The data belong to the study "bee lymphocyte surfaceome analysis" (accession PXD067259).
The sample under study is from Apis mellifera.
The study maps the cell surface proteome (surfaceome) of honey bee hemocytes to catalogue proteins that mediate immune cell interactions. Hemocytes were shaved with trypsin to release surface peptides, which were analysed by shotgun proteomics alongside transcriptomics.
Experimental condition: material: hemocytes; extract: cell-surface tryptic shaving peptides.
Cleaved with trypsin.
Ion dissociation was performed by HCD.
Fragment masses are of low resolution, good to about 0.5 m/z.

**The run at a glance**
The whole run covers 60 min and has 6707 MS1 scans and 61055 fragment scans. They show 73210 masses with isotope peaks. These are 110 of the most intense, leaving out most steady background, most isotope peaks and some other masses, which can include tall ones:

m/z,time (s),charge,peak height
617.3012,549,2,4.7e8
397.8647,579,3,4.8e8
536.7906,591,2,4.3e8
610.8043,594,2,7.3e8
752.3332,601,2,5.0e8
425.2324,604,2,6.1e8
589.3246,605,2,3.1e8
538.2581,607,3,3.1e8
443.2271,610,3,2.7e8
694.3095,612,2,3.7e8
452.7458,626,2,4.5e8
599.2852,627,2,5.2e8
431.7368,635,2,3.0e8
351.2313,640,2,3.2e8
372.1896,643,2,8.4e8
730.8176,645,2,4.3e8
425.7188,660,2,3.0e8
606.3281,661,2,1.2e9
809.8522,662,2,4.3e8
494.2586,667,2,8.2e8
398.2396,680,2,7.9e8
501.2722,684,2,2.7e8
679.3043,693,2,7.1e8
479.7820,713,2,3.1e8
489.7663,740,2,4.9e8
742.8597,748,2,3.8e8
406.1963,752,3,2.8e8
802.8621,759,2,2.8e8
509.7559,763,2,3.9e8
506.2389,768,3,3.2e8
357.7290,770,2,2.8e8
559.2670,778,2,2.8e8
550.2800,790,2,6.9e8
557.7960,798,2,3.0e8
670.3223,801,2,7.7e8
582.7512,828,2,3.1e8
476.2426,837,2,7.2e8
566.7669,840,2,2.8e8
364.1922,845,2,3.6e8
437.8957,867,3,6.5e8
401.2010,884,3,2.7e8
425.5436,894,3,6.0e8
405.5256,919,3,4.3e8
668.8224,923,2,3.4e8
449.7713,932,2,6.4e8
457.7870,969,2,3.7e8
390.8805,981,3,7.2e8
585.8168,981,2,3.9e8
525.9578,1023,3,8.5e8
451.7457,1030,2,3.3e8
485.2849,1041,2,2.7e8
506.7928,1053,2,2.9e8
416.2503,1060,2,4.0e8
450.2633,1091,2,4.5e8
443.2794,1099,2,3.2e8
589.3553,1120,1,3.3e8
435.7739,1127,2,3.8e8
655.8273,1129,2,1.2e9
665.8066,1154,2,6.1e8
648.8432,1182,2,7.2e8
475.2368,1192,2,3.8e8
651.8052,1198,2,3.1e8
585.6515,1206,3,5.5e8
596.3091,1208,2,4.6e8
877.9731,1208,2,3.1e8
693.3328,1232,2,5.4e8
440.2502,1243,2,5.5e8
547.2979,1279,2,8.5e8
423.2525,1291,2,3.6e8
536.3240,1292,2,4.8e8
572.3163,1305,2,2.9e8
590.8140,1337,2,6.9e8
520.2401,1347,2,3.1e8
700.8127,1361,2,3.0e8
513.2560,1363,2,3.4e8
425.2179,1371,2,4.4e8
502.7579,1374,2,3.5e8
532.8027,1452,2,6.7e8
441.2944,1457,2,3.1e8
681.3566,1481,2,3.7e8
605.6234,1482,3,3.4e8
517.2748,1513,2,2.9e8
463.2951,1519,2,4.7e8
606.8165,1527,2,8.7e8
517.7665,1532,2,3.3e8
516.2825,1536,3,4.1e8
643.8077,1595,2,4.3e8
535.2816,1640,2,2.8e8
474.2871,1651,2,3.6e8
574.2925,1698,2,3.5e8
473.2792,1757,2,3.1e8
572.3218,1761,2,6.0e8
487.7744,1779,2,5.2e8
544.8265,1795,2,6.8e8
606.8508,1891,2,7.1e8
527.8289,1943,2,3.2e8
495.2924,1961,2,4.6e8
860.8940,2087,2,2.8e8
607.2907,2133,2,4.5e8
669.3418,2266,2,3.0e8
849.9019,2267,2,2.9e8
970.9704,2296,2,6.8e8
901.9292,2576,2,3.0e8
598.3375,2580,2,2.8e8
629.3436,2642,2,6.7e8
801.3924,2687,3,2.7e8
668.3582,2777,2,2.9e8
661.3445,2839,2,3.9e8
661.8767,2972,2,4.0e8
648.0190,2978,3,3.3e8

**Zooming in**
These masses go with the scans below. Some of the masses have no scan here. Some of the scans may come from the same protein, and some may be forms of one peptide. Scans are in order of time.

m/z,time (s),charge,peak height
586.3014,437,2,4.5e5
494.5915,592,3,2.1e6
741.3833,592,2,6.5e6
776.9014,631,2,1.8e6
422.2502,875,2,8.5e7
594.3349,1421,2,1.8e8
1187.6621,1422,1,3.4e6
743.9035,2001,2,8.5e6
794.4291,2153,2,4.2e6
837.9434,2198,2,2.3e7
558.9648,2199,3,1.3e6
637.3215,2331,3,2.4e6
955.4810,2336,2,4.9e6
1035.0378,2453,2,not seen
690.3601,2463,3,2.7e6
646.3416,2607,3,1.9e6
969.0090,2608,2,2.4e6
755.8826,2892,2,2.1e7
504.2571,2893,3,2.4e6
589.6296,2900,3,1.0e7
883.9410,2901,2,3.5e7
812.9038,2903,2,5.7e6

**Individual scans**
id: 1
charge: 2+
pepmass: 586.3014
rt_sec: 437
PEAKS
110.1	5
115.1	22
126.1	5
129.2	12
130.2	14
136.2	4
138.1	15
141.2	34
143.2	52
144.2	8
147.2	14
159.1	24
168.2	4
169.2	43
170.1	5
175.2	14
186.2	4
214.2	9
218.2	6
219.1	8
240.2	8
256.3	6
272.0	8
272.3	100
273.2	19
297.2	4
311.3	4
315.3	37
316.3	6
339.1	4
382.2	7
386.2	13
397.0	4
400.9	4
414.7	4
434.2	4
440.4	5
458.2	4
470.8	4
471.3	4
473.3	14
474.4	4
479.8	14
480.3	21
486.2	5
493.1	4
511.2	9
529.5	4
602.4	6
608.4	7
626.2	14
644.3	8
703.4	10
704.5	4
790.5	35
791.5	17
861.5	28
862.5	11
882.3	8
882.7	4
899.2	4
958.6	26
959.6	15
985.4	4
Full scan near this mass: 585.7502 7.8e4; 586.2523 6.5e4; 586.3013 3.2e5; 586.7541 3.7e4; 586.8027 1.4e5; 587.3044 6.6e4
Candidates:
1) AAAPASTESAPAK (prob. 0.99)
Matched peaks:
115.1 → a2
129.2 → y1-H2O
130.2 → y1-NH3
143.2 → b2
147.2 → y1
186.2 → a3
214.2 → b3
218.2 → y2
297.2 → y3-H2O
311.3 → b4
315.3 → y3
382.2 → b5
386.2 → y4
473.3 → y5
474.4 → y5 isotope
479.8 → y10^2
602.4 → y6
703.4 → y7
704.5 → y7 isotope
790.5 → y8
791.5 → y8 isotope
861.5 → y9
862.5 → y9 isotope
958.6 → y10
959.6 → y10 isotope

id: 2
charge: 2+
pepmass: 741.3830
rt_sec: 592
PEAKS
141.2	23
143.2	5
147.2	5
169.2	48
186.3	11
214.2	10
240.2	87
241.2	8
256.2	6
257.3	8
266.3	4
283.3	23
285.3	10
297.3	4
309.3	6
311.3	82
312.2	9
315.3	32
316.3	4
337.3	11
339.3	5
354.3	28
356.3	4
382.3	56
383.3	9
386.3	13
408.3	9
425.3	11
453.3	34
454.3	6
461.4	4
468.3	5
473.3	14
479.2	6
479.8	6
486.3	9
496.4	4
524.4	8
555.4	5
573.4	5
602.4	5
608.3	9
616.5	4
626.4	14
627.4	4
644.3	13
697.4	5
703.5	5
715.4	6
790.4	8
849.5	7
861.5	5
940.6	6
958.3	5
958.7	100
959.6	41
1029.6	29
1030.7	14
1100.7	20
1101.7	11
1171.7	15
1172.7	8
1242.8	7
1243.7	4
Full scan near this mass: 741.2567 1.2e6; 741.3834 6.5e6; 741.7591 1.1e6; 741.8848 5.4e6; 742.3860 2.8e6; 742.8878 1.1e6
Relative to scan 1, the neutral mass is about 310.16 Da heavier. Recurring here: scan 1's y4, y5, y6, y7, y8, y9, y10 and y10^2. Moved by the same mass: scan 1's b3 to 524.4 (b7 here).
Candidates:
1) AAPAAAAPASTESAPAK (prob. 0.99)
Matched peaks:
143.2 → b2
147.2 → y1
240.2 → b3
283.3 → a4
297.3 → y3-H2O
311.3 → b4
315.3 → y3
354.3 → a5
382.3 → b5
383.3 → b5 isotope
386.3 → y4
425.3 → a6
453.3 → b6
454.3 → b6 isotope
473.3 → y5
479.8 → y10^2
496.4 → a7
524.4 → b7
602.4 → y6
703.5 → y7
790.4 → y8
861.5 → y9
940.6 → y10-H2O
958.7 → y10
959.6 → y10 isotope
1029.6 → y11
1030.7 → y11 isotope
1100.7 → y12
1101.7 → y12 isotope
1171.7 → y13
1172.7 → y13 isotope
1242.8 → y14
1243.7 → y14 isotope

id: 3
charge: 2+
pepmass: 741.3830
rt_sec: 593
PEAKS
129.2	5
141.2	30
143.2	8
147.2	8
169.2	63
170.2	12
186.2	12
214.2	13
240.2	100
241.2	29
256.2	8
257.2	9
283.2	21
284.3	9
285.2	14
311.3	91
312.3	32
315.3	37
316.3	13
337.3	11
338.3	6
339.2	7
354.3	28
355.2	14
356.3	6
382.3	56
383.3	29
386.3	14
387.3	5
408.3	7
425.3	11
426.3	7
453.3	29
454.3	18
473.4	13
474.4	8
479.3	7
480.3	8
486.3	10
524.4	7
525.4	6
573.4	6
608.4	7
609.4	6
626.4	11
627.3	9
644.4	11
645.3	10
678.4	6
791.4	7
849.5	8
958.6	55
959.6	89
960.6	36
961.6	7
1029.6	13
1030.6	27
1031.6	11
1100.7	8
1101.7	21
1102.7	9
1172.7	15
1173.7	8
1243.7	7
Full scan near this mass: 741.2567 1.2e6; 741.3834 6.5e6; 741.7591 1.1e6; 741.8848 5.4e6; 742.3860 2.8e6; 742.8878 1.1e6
Same precursor as scan 2 and at about the same time. The peaks in common include scan 2's b7, y1, y3, y4, y5, y10, y11 and y12.
Candidates:
1) AAPAAAAPASTESAPAK (prob. 0.99)
Matched peaks:
129.2 → y1-H2O
143.2 → b2
147.2 → y1
240.2 → b3
283.2 → a4
311.3 → b4
315.3 → y3
354.3 → a5
382.3 → b5
386.3 → y4
425.3 → a6
453.3 → b6
473.4 → y5
524.4 → b7
958.6 → y10
1029.6 → y11
1100.7 → y12

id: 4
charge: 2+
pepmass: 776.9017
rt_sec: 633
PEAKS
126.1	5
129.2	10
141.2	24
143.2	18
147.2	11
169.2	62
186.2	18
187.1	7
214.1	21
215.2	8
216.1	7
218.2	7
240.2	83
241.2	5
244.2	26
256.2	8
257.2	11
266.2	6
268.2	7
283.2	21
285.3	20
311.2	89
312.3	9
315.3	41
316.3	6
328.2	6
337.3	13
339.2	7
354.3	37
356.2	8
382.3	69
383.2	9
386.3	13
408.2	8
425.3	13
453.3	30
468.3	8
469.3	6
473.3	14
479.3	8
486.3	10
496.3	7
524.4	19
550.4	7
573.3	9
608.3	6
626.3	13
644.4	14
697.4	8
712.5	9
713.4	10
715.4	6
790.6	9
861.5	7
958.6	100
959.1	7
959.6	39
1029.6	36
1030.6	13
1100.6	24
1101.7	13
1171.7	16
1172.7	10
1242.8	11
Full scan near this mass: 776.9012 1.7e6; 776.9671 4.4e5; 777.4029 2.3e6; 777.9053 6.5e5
Relative to scan 2, the neutral mass is about 71.04 Da heavier. The peaks in common include that scan's y5, y8, y9, y10, y11, y12, y13 and y14. Shifted by that mass: that scan's b3 to 311.2 (b4 here), b4 to 382.3 (b5 here), b5 to 453.3 (b6 here), b6 to 524.4 (b7 here).
Candidates:
1) AAAPAAAAPASTESAPAK (prob. 0.99)
Matched peaks:
126.1 → b2-NH3
129.2 → y1-H2O
143.2 → b2
147.2 → y1
186.2 → a3
214.1 → b3
218.2 → y2
283.2 → a4
311.2 → b4
315.3 → y3
354.3 → a5
382.3 → b5
383.2 → b5 isotope
386.3 → y4
425.3 → a6
453.3 → b6
473.3 → y5
496.3 → a7
524.4 → b7
790.6 → y8
861.5 → y9
958.6 → y10
1029.6 → y11
1030.6 → y11 isotope
1100.6 → y12
1101.7 → y12 isotope
1171.7 → y13
1172.7 → y13 isotope
1242.8 → y14

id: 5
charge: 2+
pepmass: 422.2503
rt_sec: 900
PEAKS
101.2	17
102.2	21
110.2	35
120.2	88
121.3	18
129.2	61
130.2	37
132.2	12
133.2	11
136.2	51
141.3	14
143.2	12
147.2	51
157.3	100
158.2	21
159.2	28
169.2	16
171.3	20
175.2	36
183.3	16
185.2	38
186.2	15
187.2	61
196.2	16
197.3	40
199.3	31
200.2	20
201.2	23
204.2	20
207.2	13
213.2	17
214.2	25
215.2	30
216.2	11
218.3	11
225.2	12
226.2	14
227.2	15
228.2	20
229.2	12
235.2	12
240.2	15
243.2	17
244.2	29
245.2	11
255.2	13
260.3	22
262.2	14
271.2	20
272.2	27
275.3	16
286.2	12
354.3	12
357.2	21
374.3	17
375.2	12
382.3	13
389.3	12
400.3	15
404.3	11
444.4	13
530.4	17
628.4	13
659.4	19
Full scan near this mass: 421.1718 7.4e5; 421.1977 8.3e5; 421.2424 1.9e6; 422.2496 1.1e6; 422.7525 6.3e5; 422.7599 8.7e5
Candidates:
1) ALEGVNIK (prob. 0.75)
Matched peaks:
129.2 → y1-H2O
147.2 → y1
157.3 → a2
185.2 → b2
260.3 → y2
286.2 → a3
374.3 → y3
530.4 → y5
659.4 → y6

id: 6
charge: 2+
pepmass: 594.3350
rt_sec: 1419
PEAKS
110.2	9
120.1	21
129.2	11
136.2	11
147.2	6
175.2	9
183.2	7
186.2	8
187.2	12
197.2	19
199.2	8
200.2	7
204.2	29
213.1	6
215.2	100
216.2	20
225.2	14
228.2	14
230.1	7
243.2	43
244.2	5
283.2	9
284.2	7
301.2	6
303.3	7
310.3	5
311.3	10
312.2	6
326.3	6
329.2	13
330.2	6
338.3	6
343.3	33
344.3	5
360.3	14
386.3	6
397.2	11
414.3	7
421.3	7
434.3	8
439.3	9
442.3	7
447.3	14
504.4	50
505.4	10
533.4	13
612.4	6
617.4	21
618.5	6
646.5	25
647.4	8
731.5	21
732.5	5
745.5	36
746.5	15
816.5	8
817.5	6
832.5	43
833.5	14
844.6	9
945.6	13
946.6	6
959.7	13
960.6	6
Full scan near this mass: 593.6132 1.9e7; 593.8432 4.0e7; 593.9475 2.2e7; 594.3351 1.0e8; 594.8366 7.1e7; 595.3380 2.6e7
Candidates:
1) ELITNIGSGVGK (prob. 0.99)
Matched peaks:
129.2 → y1-H2O
147.2 → y1
186.2 → y2-H2O
187.2 → y2-NH3
204.2 → y2
215.2 → a2
225.2 → b2-H2O
243.2 → b2
303.3 → y3
338.3 → b3-H2O
343.3 → y4-NH3
360.3 → y4
439.3 → b4-H2O
447.3 → y5
504.4 → y6
505.4 → y6 isotope
617.4 → y7
618.5 → y7 isotope
731.5 → y8
732.5 → y8 isotope
832.5 → y9
833.5 → y9 isotope
945.6 → y10
946.6 → y10 isotope

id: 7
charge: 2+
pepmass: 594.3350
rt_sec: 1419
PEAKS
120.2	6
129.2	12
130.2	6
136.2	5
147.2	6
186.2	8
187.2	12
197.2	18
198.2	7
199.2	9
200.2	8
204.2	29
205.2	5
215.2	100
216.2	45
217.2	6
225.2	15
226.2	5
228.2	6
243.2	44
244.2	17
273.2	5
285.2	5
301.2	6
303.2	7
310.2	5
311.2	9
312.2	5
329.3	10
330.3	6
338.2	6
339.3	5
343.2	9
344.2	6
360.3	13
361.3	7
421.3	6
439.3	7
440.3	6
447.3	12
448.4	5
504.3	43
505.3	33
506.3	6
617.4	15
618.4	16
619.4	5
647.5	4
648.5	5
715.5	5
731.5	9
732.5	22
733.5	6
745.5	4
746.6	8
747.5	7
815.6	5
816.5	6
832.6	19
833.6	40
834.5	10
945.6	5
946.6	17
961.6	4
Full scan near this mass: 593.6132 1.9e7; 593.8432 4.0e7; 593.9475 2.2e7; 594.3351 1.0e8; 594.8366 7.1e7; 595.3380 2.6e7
Same precursor as scan 6 and at about the same time. Shared peaks include scan 6's y3, y4, y5, y6, y7, y8, y9 and y10.
Candidates:
1) ELITNIGSGVGK (prob. 0.99)
Matched peaks:
129.2 → y1-H2O
147.2 → y1
186.2 → y2-H2O
187.2 → y2-NH3
204.2 → y2
215.2 → a2
225.2 → b2-H2O
243.2 → b2
285.2 → y3-H2O
303.2 → y3
338.2 → b3-H2O
343.2 → y4-NH3
360.3 → y4
439.3 → b4-H2O
447.3 → y5
448.4 → y5 isotope
504.3 → y6
617.4 → y7
731.5 → y8
815.6 → y9-NH3
832.6 → y9
945.6 → y10

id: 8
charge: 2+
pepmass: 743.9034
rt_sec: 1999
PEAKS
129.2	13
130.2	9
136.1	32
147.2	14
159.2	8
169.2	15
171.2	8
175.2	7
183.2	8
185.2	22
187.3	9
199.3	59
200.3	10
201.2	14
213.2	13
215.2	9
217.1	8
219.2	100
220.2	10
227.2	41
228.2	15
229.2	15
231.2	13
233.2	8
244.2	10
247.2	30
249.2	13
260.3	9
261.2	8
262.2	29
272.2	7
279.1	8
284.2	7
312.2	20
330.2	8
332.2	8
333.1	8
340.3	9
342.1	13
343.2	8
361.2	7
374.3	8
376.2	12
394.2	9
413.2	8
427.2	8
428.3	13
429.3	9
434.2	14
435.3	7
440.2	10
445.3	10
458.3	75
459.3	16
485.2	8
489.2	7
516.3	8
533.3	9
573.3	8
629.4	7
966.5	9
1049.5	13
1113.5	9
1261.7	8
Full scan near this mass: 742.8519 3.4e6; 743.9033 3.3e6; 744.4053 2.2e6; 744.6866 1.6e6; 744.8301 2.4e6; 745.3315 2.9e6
Candidates:
1) LILVDDDVAVTGEK (prob. 0.90)
Matched peaks:
129.2 → y1-H2O
147.2 → y1
199.3 → a2
227.2 → b2
312.2 → a3
333.1 → y3
340.3 → b3
434.2 → y4
458.3 → y9-H2O^2
533.3 → y5

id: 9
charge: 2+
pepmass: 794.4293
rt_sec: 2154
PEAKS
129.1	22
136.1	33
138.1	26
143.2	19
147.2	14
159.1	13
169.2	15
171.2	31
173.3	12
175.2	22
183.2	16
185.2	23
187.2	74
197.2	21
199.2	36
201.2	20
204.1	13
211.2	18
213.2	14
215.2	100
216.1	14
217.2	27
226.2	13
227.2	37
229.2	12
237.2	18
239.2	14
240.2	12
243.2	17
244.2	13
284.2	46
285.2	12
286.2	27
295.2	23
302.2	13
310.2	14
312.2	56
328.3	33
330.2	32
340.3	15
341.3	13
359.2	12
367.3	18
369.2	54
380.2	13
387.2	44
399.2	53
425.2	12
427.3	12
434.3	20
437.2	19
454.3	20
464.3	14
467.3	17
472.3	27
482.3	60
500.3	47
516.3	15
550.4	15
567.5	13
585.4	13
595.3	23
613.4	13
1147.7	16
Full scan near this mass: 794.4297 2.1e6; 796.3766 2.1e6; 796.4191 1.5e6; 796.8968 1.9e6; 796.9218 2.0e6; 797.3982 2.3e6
Candidates:
1) TLILVDDDVAVTGEK (prob. 0.45)
Matched peaks:
129.1 → y1-H2O
147.2 → y1
187.2 → a2
197.2 → b2-H2O
215.2 → b2
310.2 → b3-H2O
328.3 → b3
434.3 → y4
467.3 → y9^2
1147.7 → y11

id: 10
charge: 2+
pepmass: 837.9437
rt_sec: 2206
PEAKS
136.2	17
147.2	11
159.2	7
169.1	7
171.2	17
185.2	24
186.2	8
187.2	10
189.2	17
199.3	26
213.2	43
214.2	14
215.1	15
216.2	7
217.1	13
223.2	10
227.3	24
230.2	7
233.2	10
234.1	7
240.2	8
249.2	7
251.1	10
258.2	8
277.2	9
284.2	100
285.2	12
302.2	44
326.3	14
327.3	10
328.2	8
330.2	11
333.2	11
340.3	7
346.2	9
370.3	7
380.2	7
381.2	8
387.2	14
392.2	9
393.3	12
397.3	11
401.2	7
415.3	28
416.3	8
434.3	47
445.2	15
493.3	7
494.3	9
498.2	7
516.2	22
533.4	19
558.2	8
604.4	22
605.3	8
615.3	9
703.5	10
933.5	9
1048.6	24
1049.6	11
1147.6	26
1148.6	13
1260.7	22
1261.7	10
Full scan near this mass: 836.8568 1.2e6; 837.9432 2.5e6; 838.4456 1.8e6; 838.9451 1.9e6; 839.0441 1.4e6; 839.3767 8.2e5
Compared with scan 8, the neutral mass is about 188.08 Da heavier. Recurring here: that scan's y1, y3, y4 and y5. Shifted by that mass: that scan's b2 to 415.3 (b4 here).
Candidates:
1) STLILVDDDVAVTGEK (prob. 0.99)
Matched peaks:
147.2 → y1
171.2 → b2-H2O
189.2 → b2
258.2 → y2-H2O
284.2 → b3-H2O
302.2 → b3
333.2 → y3
397.3 → b4-H2O
415.3 → b4
434.3 → y4
533.4 → y5
604.4 → y6
605.3 → y6 isotope
703.5 → y7
933.5 → y9
1048.6 → y10
1049.6 → y10 isotope
1147.6 → y11
1148.6 → y11 isotope
1260.7 → y12
1261.7 → y12 isotope

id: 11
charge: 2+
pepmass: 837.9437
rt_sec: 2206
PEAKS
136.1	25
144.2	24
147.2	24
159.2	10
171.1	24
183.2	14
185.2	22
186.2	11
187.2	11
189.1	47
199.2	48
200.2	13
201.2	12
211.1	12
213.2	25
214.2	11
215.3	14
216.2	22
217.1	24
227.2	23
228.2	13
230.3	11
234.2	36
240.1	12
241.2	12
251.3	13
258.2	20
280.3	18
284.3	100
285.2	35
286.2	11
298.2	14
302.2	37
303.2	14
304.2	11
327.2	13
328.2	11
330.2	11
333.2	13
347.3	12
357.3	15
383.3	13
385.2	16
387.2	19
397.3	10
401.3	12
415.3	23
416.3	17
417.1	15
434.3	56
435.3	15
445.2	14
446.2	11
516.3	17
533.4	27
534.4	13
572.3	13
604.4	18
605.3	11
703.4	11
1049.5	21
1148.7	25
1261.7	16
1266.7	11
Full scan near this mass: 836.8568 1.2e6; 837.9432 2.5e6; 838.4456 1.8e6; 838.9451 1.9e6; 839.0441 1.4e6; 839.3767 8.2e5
The same precursor as scan 10 and at about the same time. Shared peaks include scan 10's b3, b4, y1, y3, y4, y5, y6 and y7.
Candidates:
1) STLILVDDDVAVTGEK (prob. 0.99)
Matched peaks:
147.2 → y1
171.1 → b2-H2O
189.1 → b2
258.2 → y2-H2O
284.3 → b3-H2O
302.2 → b3
333.2 → y3
387.2 → a4
397.3 → b4-H2O
415.3 → b4
434.3 → y4
435.3 → y4 isotope
533.4 → y5
604.4 → y6
703.4 → y7

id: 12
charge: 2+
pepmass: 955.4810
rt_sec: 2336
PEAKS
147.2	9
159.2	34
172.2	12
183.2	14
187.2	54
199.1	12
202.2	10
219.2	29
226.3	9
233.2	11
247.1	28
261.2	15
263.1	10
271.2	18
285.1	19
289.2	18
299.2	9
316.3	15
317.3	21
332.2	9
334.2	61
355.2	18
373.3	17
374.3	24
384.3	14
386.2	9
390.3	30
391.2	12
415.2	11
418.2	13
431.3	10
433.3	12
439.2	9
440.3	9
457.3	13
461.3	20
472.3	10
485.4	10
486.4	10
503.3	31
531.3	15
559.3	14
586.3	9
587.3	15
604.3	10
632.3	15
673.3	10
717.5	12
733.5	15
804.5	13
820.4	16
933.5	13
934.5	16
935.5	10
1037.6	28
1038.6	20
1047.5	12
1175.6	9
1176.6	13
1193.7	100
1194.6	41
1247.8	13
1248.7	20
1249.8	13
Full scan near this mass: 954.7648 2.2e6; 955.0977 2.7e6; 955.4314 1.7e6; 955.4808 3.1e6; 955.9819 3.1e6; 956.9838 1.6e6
Candidates:
1) SVFVGNIPYEATEENLK (prob. 0.99)
Matched peaks:
147.2 → y1
159.2 → a2
187.2 → b2
316.3 → b3-H2O
334.2 → b3
374.3 → y3
415.2 → b4-H2O
433.3 → b4
472.3 → b5-H2O
503.3 → y4
586.3 → b6-H2O
587.3 → b6-NH3
604.3 → b6
632.3 → y5
717.5 → b7
733.5 → y6
804.5 → y7
933.5 → y8
1175.6 → y10-H2O
1176.6 → y10-NH3
1193.7 → y10
1194.6 → y10 isotope

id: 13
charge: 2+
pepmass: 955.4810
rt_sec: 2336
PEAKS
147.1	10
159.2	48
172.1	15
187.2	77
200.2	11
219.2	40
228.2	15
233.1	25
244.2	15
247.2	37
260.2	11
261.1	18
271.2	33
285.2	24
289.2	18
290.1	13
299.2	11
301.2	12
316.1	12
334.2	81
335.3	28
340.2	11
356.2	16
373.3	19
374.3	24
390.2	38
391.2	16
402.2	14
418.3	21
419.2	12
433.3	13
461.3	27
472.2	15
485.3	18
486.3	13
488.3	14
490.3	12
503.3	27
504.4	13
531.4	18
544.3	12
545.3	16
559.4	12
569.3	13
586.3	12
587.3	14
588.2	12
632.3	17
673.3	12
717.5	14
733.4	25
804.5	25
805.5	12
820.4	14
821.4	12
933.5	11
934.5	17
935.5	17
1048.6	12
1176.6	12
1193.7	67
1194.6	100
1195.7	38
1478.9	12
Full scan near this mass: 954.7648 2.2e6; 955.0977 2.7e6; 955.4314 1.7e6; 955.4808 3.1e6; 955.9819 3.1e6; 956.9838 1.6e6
Same precursor as scan 12 and at about the same time. The peaks in common include that scan's y1, y3, y4, y5, y6, y7, y8 and y10.
Candidates:
1) SVFVGNIPYEATEENLK (prob. 0.99)
Matched peaks:
147.1 → y1
159.2 → a2
187.2 → b2
260.2 → y2
316.1 → b3-H2O
334.2 → b3
356.2 → y3-H2O
374.3 → y3
433.3 → b4
472.2 → b5-H2O
490.3 → b5
503.3 → y4
504.4 → y4 isotope
586.3 → b6-H2O
587.3 → b6-NH3
632.3 → y5
717.5 → b7
733.4 → y6
804.5 → y7
805.5 → y7 isotope
933.5 → y8
1176.6 → y10-NH3
1193.7 → y10

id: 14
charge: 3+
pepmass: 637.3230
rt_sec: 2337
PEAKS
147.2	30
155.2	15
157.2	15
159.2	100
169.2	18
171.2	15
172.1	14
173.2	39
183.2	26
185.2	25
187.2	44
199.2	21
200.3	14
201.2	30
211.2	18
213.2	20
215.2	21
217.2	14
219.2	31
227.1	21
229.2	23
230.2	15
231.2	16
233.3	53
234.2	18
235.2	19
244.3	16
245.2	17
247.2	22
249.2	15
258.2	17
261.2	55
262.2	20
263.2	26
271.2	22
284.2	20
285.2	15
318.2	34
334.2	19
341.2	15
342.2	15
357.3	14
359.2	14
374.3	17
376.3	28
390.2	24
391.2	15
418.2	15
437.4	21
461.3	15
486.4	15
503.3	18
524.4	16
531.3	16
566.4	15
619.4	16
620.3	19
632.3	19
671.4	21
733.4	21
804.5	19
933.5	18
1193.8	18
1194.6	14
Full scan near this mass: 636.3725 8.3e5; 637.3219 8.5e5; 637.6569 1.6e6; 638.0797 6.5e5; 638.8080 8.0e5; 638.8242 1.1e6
Same neutral mass as scan 12, at another charge and at about the same time. Shared peaks include scan 12's y1, y3, y4, y5, y6, y7, y8 and y10.
Candidates:
1) SVFVGNIPYEATEENLK (prob. 0.99)
Matched peaks:
147.2 → y1
159.2 → a2
169.2 → b2-H2O
187.2 → b2
334.2 → b3
357.3 → y3-NH3
374.3 → y3
486.4 → y4-NH3
503.3 → y4
632.3 → y5
733.4 → y6
804.5 → y7
933.5 → y8
1193.8 → y10
1194.6 → y10 isotope

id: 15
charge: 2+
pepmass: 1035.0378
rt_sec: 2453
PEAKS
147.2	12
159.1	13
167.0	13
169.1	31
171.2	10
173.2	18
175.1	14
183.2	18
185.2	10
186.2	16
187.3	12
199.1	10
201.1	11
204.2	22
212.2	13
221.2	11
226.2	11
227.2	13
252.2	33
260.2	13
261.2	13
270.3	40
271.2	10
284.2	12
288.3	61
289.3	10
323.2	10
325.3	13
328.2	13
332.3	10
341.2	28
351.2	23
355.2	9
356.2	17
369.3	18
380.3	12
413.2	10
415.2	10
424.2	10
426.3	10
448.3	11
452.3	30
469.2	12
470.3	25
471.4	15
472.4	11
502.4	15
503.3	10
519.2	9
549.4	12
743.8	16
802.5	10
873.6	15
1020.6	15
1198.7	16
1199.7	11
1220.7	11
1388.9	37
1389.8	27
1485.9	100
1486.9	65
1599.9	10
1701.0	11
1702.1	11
Candidates:
1) PATVTNPPASIFAGQDVDLR (prob. 0.99)
Matched peaks:
169.1 → b2
175.1 → y1
252.2 → b3-H2O
270.3 → b3
288.3 → y2
351.2 → b4-H2O
369.3 → b4
452.3 → b5-H2O
470.3 → b5
502.4 → y4
802.5 → y7
873.6 → y8
1020.6 → y9
1220.7 → y11
1388.9 → y13
1389.8 → y13 isotope
1485.9 → y14
1486.9 → y14 isotope
1599.9 → y15
1701.0 → y16
1702.1 → y16 isotope

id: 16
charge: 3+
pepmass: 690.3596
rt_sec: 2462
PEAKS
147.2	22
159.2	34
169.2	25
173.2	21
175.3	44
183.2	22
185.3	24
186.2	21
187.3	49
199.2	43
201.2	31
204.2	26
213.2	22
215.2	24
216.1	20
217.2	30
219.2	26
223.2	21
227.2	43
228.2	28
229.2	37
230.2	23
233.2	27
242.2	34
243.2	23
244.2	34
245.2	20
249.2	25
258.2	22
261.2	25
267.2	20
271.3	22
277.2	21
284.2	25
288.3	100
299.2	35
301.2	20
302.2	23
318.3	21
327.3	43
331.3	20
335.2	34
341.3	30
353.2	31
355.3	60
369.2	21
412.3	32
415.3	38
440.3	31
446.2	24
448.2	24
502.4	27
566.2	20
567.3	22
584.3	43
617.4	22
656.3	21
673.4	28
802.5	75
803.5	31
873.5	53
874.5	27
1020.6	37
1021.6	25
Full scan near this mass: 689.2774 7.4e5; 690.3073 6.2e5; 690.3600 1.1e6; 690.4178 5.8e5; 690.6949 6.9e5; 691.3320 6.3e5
The same neutral mass as scan 15, at another charge and at about the same time. Recurring here: scan 15's b2, b4, y1, y2, y4, y7, y8 and y9.
Candidates:
1) PATVTNPPASIFAGQDVDLR (prob. 0.99)
Matched peaks:
169.2 → b2
175.3 → y1
242.2 → a3
271.3 → y2-NH3
288.3 → y2
369.2 → b4
502.4 → y4
567.3 → y10^2 or b6-NH3
584.3 → b6
617.4 → y5
802.5 → y7
803.5 → y7 isotope
873.5 → y8
874.5 → y8 isotope
1020.6 → y9
1021.6 → y9 isotope

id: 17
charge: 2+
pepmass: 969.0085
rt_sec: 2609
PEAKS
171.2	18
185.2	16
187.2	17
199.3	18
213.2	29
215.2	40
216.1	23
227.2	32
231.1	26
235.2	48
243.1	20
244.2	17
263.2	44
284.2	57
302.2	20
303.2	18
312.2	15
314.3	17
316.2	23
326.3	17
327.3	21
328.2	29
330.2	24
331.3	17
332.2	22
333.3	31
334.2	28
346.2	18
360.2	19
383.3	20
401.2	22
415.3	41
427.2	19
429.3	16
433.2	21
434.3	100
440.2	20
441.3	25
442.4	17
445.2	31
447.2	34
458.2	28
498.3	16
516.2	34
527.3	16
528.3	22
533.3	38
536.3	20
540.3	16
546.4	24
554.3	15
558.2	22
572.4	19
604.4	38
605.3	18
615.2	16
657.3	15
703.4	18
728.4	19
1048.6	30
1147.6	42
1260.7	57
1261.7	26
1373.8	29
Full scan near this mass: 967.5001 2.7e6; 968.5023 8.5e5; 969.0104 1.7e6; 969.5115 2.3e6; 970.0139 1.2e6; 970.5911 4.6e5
Relative to scan 10, the neutral mass is about 262.13 Da heavier. Recurring here: that scan's y3, y4, y5, y6, y7, y10, y11 and y12.
Candidates:
1) VYSTLILVDDDVAVTGEK (prob. 0.99)
Matched peaks:
235.2 → a2
263.2 → b2
316.2 → y3-NH3
332.2 → b3-H2O
333.3 → y3
433.2 → b4-H2O
434.3 → y4
533.3 → y5
536.3 → a5
546.4 → b5-H2O
604.4 → y6
605.3 → y6 isotope
703.4 → y7
1048.6 → y10
1147.6 → y11
1260.7 → y12
1261.7 → y12 isotope
1373.8 → y13

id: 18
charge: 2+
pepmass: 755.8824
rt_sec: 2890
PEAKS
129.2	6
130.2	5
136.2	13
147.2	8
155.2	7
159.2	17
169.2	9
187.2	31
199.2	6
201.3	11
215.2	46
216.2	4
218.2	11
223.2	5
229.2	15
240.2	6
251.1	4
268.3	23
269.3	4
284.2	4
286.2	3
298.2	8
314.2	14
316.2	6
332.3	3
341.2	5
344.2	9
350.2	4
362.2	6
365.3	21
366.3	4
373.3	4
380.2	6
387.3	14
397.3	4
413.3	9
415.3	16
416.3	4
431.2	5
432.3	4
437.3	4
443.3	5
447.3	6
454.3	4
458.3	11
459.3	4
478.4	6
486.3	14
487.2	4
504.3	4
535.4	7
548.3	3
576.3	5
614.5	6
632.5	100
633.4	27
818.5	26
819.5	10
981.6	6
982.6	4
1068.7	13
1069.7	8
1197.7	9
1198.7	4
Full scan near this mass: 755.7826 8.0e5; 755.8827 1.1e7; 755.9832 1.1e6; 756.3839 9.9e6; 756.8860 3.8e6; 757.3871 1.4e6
Candidates:
1) VDVESYWPGLFAK (prob. 0.99)
Matched peaks:
129.2 → y1-H2O
136.2 → immonium Y
147.2 → y1
159.2 → immonium W
187.2 → a2
201.3 → y2-NH3
215.2 → b2
218.2 → y2
286.2 → a3
314.2 → b3
365.3 → y3
366.3 → y3 isotope
415.3 → a4
443.3 → b4
478.4 → y4
535.4 → y5
614.5 → y6-H2O
632.5 → y6
633.4 → y6 isotope
818.5 → y7
819.5 → y7 isotope
981.6 → y8
982.6 → y8 isotope
1068.7 → y9
1069.7 → y9 isotope
1197.7 → y10
1198.7 → y10 isotope

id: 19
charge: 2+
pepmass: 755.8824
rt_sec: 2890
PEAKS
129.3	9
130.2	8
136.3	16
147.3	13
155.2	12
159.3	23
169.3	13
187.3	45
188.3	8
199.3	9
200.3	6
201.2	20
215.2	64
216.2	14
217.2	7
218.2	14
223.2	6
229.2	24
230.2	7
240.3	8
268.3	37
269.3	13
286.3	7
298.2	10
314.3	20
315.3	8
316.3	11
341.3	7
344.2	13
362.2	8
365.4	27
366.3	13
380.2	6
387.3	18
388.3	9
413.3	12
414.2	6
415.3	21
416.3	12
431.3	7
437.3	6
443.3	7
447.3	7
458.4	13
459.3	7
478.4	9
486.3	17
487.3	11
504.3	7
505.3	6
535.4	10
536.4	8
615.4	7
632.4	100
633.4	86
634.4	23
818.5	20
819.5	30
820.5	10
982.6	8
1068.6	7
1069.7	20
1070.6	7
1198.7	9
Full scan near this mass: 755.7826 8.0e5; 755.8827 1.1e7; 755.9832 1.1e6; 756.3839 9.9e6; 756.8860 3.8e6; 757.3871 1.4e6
The same precursor as scan 18 and at about the same time. Recurring here: that scan's y1, y2, y3, y4, y5, y6, y7 and y9.
Candidates:
1) VDVESYWPGLFAK (prob. 0.99)
Matched peaks:
129.3 → y1-H2O
136.3 → immonium Y
147.3 → y1
159.3 → immonium W
187.3 → a2
201.2 → y2-NH3
215.2 → b2
218.2 → y2
286.3 → a3
314.3 → b3
365.4 → y3
415.3 → a4
443.3 → b4
478.4 → y4
535.4 → y5
615.4 → y6-NH3
632.4 → y6
818.5 → y7
1068.6 → y9

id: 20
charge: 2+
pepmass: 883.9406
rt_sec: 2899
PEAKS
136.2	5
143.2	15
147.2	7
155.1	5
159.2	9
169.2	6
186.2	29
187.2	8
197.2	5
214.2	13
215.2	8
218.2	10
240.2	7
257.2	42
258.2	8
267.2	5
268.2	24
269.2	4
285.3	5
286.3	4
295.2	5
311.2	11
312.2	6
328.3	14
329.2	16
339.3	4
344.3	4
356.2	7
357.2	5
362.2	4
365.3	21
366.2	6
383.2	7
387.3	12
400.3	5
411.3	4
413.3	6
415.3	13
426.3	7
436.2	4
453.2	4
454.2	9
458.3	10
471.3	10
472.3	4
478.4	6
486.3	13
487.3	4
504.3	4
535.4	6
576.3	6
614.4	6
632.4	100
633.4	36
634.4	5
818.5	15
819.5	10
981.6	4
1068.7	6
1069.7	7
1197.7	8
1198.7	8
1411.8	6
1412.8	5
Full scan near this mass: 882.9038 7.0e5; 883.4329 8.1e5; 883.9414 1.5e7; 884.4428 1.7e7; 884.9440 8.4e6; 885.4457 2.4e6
Against scan 18, the neutral mass is about 256.12 Da heavier. Shared peaks include scan 18's y3, y4, y5, y6, y7, y8, y9 and y10. Moved by the same mass: that scan's b2 to 471.3 (b5 here).
Candidates:
1) AANVDVESYWPGLFAK (prob. 0.99)
Matched peaks:
136.2 → immonium Y
143.2 → b2
147.2 → y1
159.2 → immonium W
218.2 → y2
240.2 → b3-NH3
257.2 → b3
328.3 → a4
339.3 → b4-NH3
356.2 → b4
365.3 → y3
366.2 → y3 isotope
453.2 → b5-H2O
454.2 → b5-NH3
471.3 → b5
478.4 → y4
535.4 → y5
614.4 → y6-H2O
632.4 → y6
633.4 → y6 isotope
818.5 → y7
819.5 → y7 isotope
981.6 → y8
1068.7 → y9
1197.7 → y10
1198.7 → y10 isotope
1411.8 → y12
1412.8 → y12 isotope

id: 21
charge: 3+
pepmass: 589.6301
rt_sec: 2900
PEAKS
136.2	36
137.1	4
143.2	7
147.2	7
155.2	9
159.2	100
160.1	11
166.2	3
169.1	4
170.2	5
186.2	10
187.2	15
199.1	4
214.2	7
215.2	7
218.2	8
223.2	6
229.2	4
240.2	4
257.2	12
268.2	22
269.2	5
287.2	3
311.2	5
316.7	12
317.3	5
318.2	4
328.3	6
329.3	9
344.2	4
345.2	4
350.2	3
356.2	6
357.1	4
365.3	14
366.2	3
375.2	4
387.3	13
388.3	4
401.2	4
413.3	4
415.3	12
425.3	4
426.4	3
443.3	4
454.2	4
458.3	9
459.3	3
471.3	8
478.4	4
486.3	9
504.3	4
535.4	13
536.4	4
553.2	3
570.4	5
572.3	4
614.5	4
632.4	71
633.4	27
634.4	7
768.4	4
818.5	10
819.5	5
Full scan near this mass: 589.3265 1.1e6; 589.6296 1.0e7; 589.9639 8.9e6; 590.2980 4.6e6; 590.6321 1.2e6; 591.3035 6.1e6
Same neutral mass as scan 20, in a different charge state and at about the same time. The peaks in common include scan 20's b5, y1, y2, y3, y4, y5, y6 and y7.
Candidates:
1) AANVDVESYWPGLFAK (prob. 0.99)
Matched peaks:
136.2 → immonium Y
143.2 → b2
147.2 → y1
159.2 → immonium W
218.2 → y2
229.2 → a3
257.2 → b3
268.2 → y5^2
316.7 → y6^2
356.2 → b4
365.3 → y3
366.2 → y3 isotope
454.2 → b5-NH3
471.3 → b5
478.4 → y4
535.4 → y5
536.4 → y5 isotope
570.4 → b6
614.5 → y6-H2O
632.4 → y6
633.4 → y6 isotope
768.4 → b8-H2O
818.5 → y7
819.5 → y7 isotope

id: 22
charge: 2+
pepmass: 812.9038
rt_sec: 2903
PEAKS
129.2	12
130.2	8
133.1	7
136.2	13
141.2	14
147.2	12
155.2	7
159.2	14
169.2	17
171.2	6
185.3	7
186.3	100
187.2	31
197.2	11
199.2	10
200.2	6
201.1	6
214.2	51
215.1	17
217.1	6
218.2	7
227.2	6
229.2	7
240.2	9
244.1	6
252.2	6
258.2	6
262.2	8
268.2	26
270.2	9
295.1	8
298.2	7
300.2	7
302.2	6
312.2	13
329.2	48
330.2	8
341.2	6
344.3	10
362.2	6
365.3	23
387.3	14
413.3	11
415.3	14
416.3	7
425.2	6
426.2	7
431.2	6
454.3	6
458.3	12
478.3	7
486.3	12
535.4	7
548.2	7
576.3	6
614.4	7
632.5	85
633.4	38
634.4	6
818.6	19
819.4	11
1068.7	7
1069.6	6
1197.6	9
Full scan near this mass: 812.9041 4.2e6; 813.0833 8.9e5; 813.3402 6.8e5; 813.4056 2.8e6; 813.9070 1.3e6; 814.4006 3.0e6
Relative to scan 18, this peptide measures about 114.04 Da heavier. Recurring here: that scan's y2, y3, y4, y5, y6, y7, y9 and y10. Shifted by that mass: scan 18's b2 to 329.2 (b3 here).
Candidates:
1) NVDVESYWPGLFAK (prob. 0.99)
Matched peaks:
129.2 → y1-H2O
136.2 → immonium Y
147.2 → y1
159.2 → immonium W
186.3 → a2
197.2 → b2-NH3
214.2 → b2
218.2 → y2
312.2 → b3-NH3
329.2 → b3
365.3 → y3
478.3 → y4
535.4 → y5
614.4 → y6-H2O
632.5 → y6
633.4 → y6 isotope
818.6 → y7
819.4 → y7 isotope
1068.7 → y9
1069.6 → y9 isotope
1197.6 → y10

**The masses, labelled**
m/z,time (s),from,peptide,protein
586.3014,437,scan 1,AAAPASTESAPAK,Large ribosomal subunit protein P1 (A0A7M6USA7)
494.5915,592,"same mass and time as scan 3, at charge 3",AAPAAAAPASTESAPAK,Large ribosomal subunit protein P1 (A0A7M6USA7)
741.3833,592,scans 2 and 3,AAPAAAAPASTESAPAK,Large ribosomal subunit protein P1 (A0A7M6USA7)
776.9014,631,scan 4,AAAPAAAAPASTESAPAK,Large ribosomal subunit protein P1 (A0A7M6USA7)
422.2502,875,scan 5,ALEGVNIK (uncertain),"Large ribosomal subunit protein P1 (A0A7M6USA7), if the peptide is right"
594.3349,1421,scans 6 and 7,ELITNIGSGVGK,Large ribosomal subunit protein P1 (A0A7M6USA7)
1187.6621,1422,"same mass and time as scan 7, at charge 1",ELITNIGSGVGK,Large ribosomal subunit protein P1 (A0A7M6USA7)
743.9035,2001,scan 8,LILVDDDVAVTGEK,Large ribosomal subunit protein P1 (A0A7M6USA7)
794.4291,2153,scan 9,TLILVDDDVAVTGEK (only a guess),"Large ribosomal subunit protein P1 (A0A7M6USA7), if the peptide is right"
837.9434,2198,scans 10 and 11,STLILVDDDVAVTGEK,Large ribosomal subunit protein P1 (A0A7M6USA7)
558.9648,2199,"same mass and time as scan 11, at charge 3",STLILVDDDVAVTGEK,Large ribosomal subunit protein P1 (A0A7M6USA7)
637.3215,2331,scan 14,SVFVGNIPYEATEENLK,Cleavage stimulation factor subunit 2 isoform X1 (A0A7M7R7F2)
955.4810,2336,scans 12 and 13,SVFVGNIPYEATEENLK,Cleavage stimulation factor subunit 2 isoform X1 (A0A7M7R7F2)
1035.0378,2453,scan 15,PATVTNPPASIFAGQDVDLR,Cleavage stimulation factor subunit 2 isoform X1 (A0A7M7R7F2)
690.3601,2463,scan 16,PATVTNPPASIFAGQDVDLR,Cleavage stimulation factor subunit 2 isoform X1 (A0A7M7R7F2)
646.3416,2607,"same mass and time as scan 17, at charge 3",VYSTLILVDDDVAVTGEK,Large ribosomal subunit protein P1 (A0A7M6USA7)
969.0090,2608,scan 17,VYSTLILVDDDVAVTGEK,Large ribosomal subunit protein P1 (A0A7M6USA7)
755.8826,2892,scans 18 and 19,VDVESYWPGLFAK,Large ribosomal subunit protein P1 (A0A7M6USA7)
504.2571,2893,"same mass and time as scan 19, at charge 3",VDVESYWPGLFAK,Large ribosomal subunit protein P1 (A0A7M6USA7)
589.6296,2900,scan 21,AANVDVESYWPGLFAK,Large ribosomal subunit protein P1 (A0A7M6USA7)
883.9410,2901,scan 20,AANVDVESYWPGLFAK,Large ribosomal subunit protein P1 (A0A7M6USA7)
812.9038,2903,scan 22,NVDVESYWPGLFAK,Large ribosomal subunit protein P1 (A0A7M6USA7)

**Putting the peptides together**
- Scans 1, 2, 3, 4, 6, 7, 8, 10, 11, 17, 18, 19, 20, 21 and 22: 10 peptides of Large ribosomal subunit protein P1 (406120, A0A7M6USA7). These scans cover residues 10-27, 34-49, 58-69 and 72-89 of its 111 residues. Scans 5 and 9 may belong here too.
- Scans 12, 13, 14, 15 and 16: 2 peptides of Cleavage stimulation factor subunit 2 isoform X1 (550924, A0A7M7R7F2). These scans cover residues 18-34 and 225-244 of its 441 residues.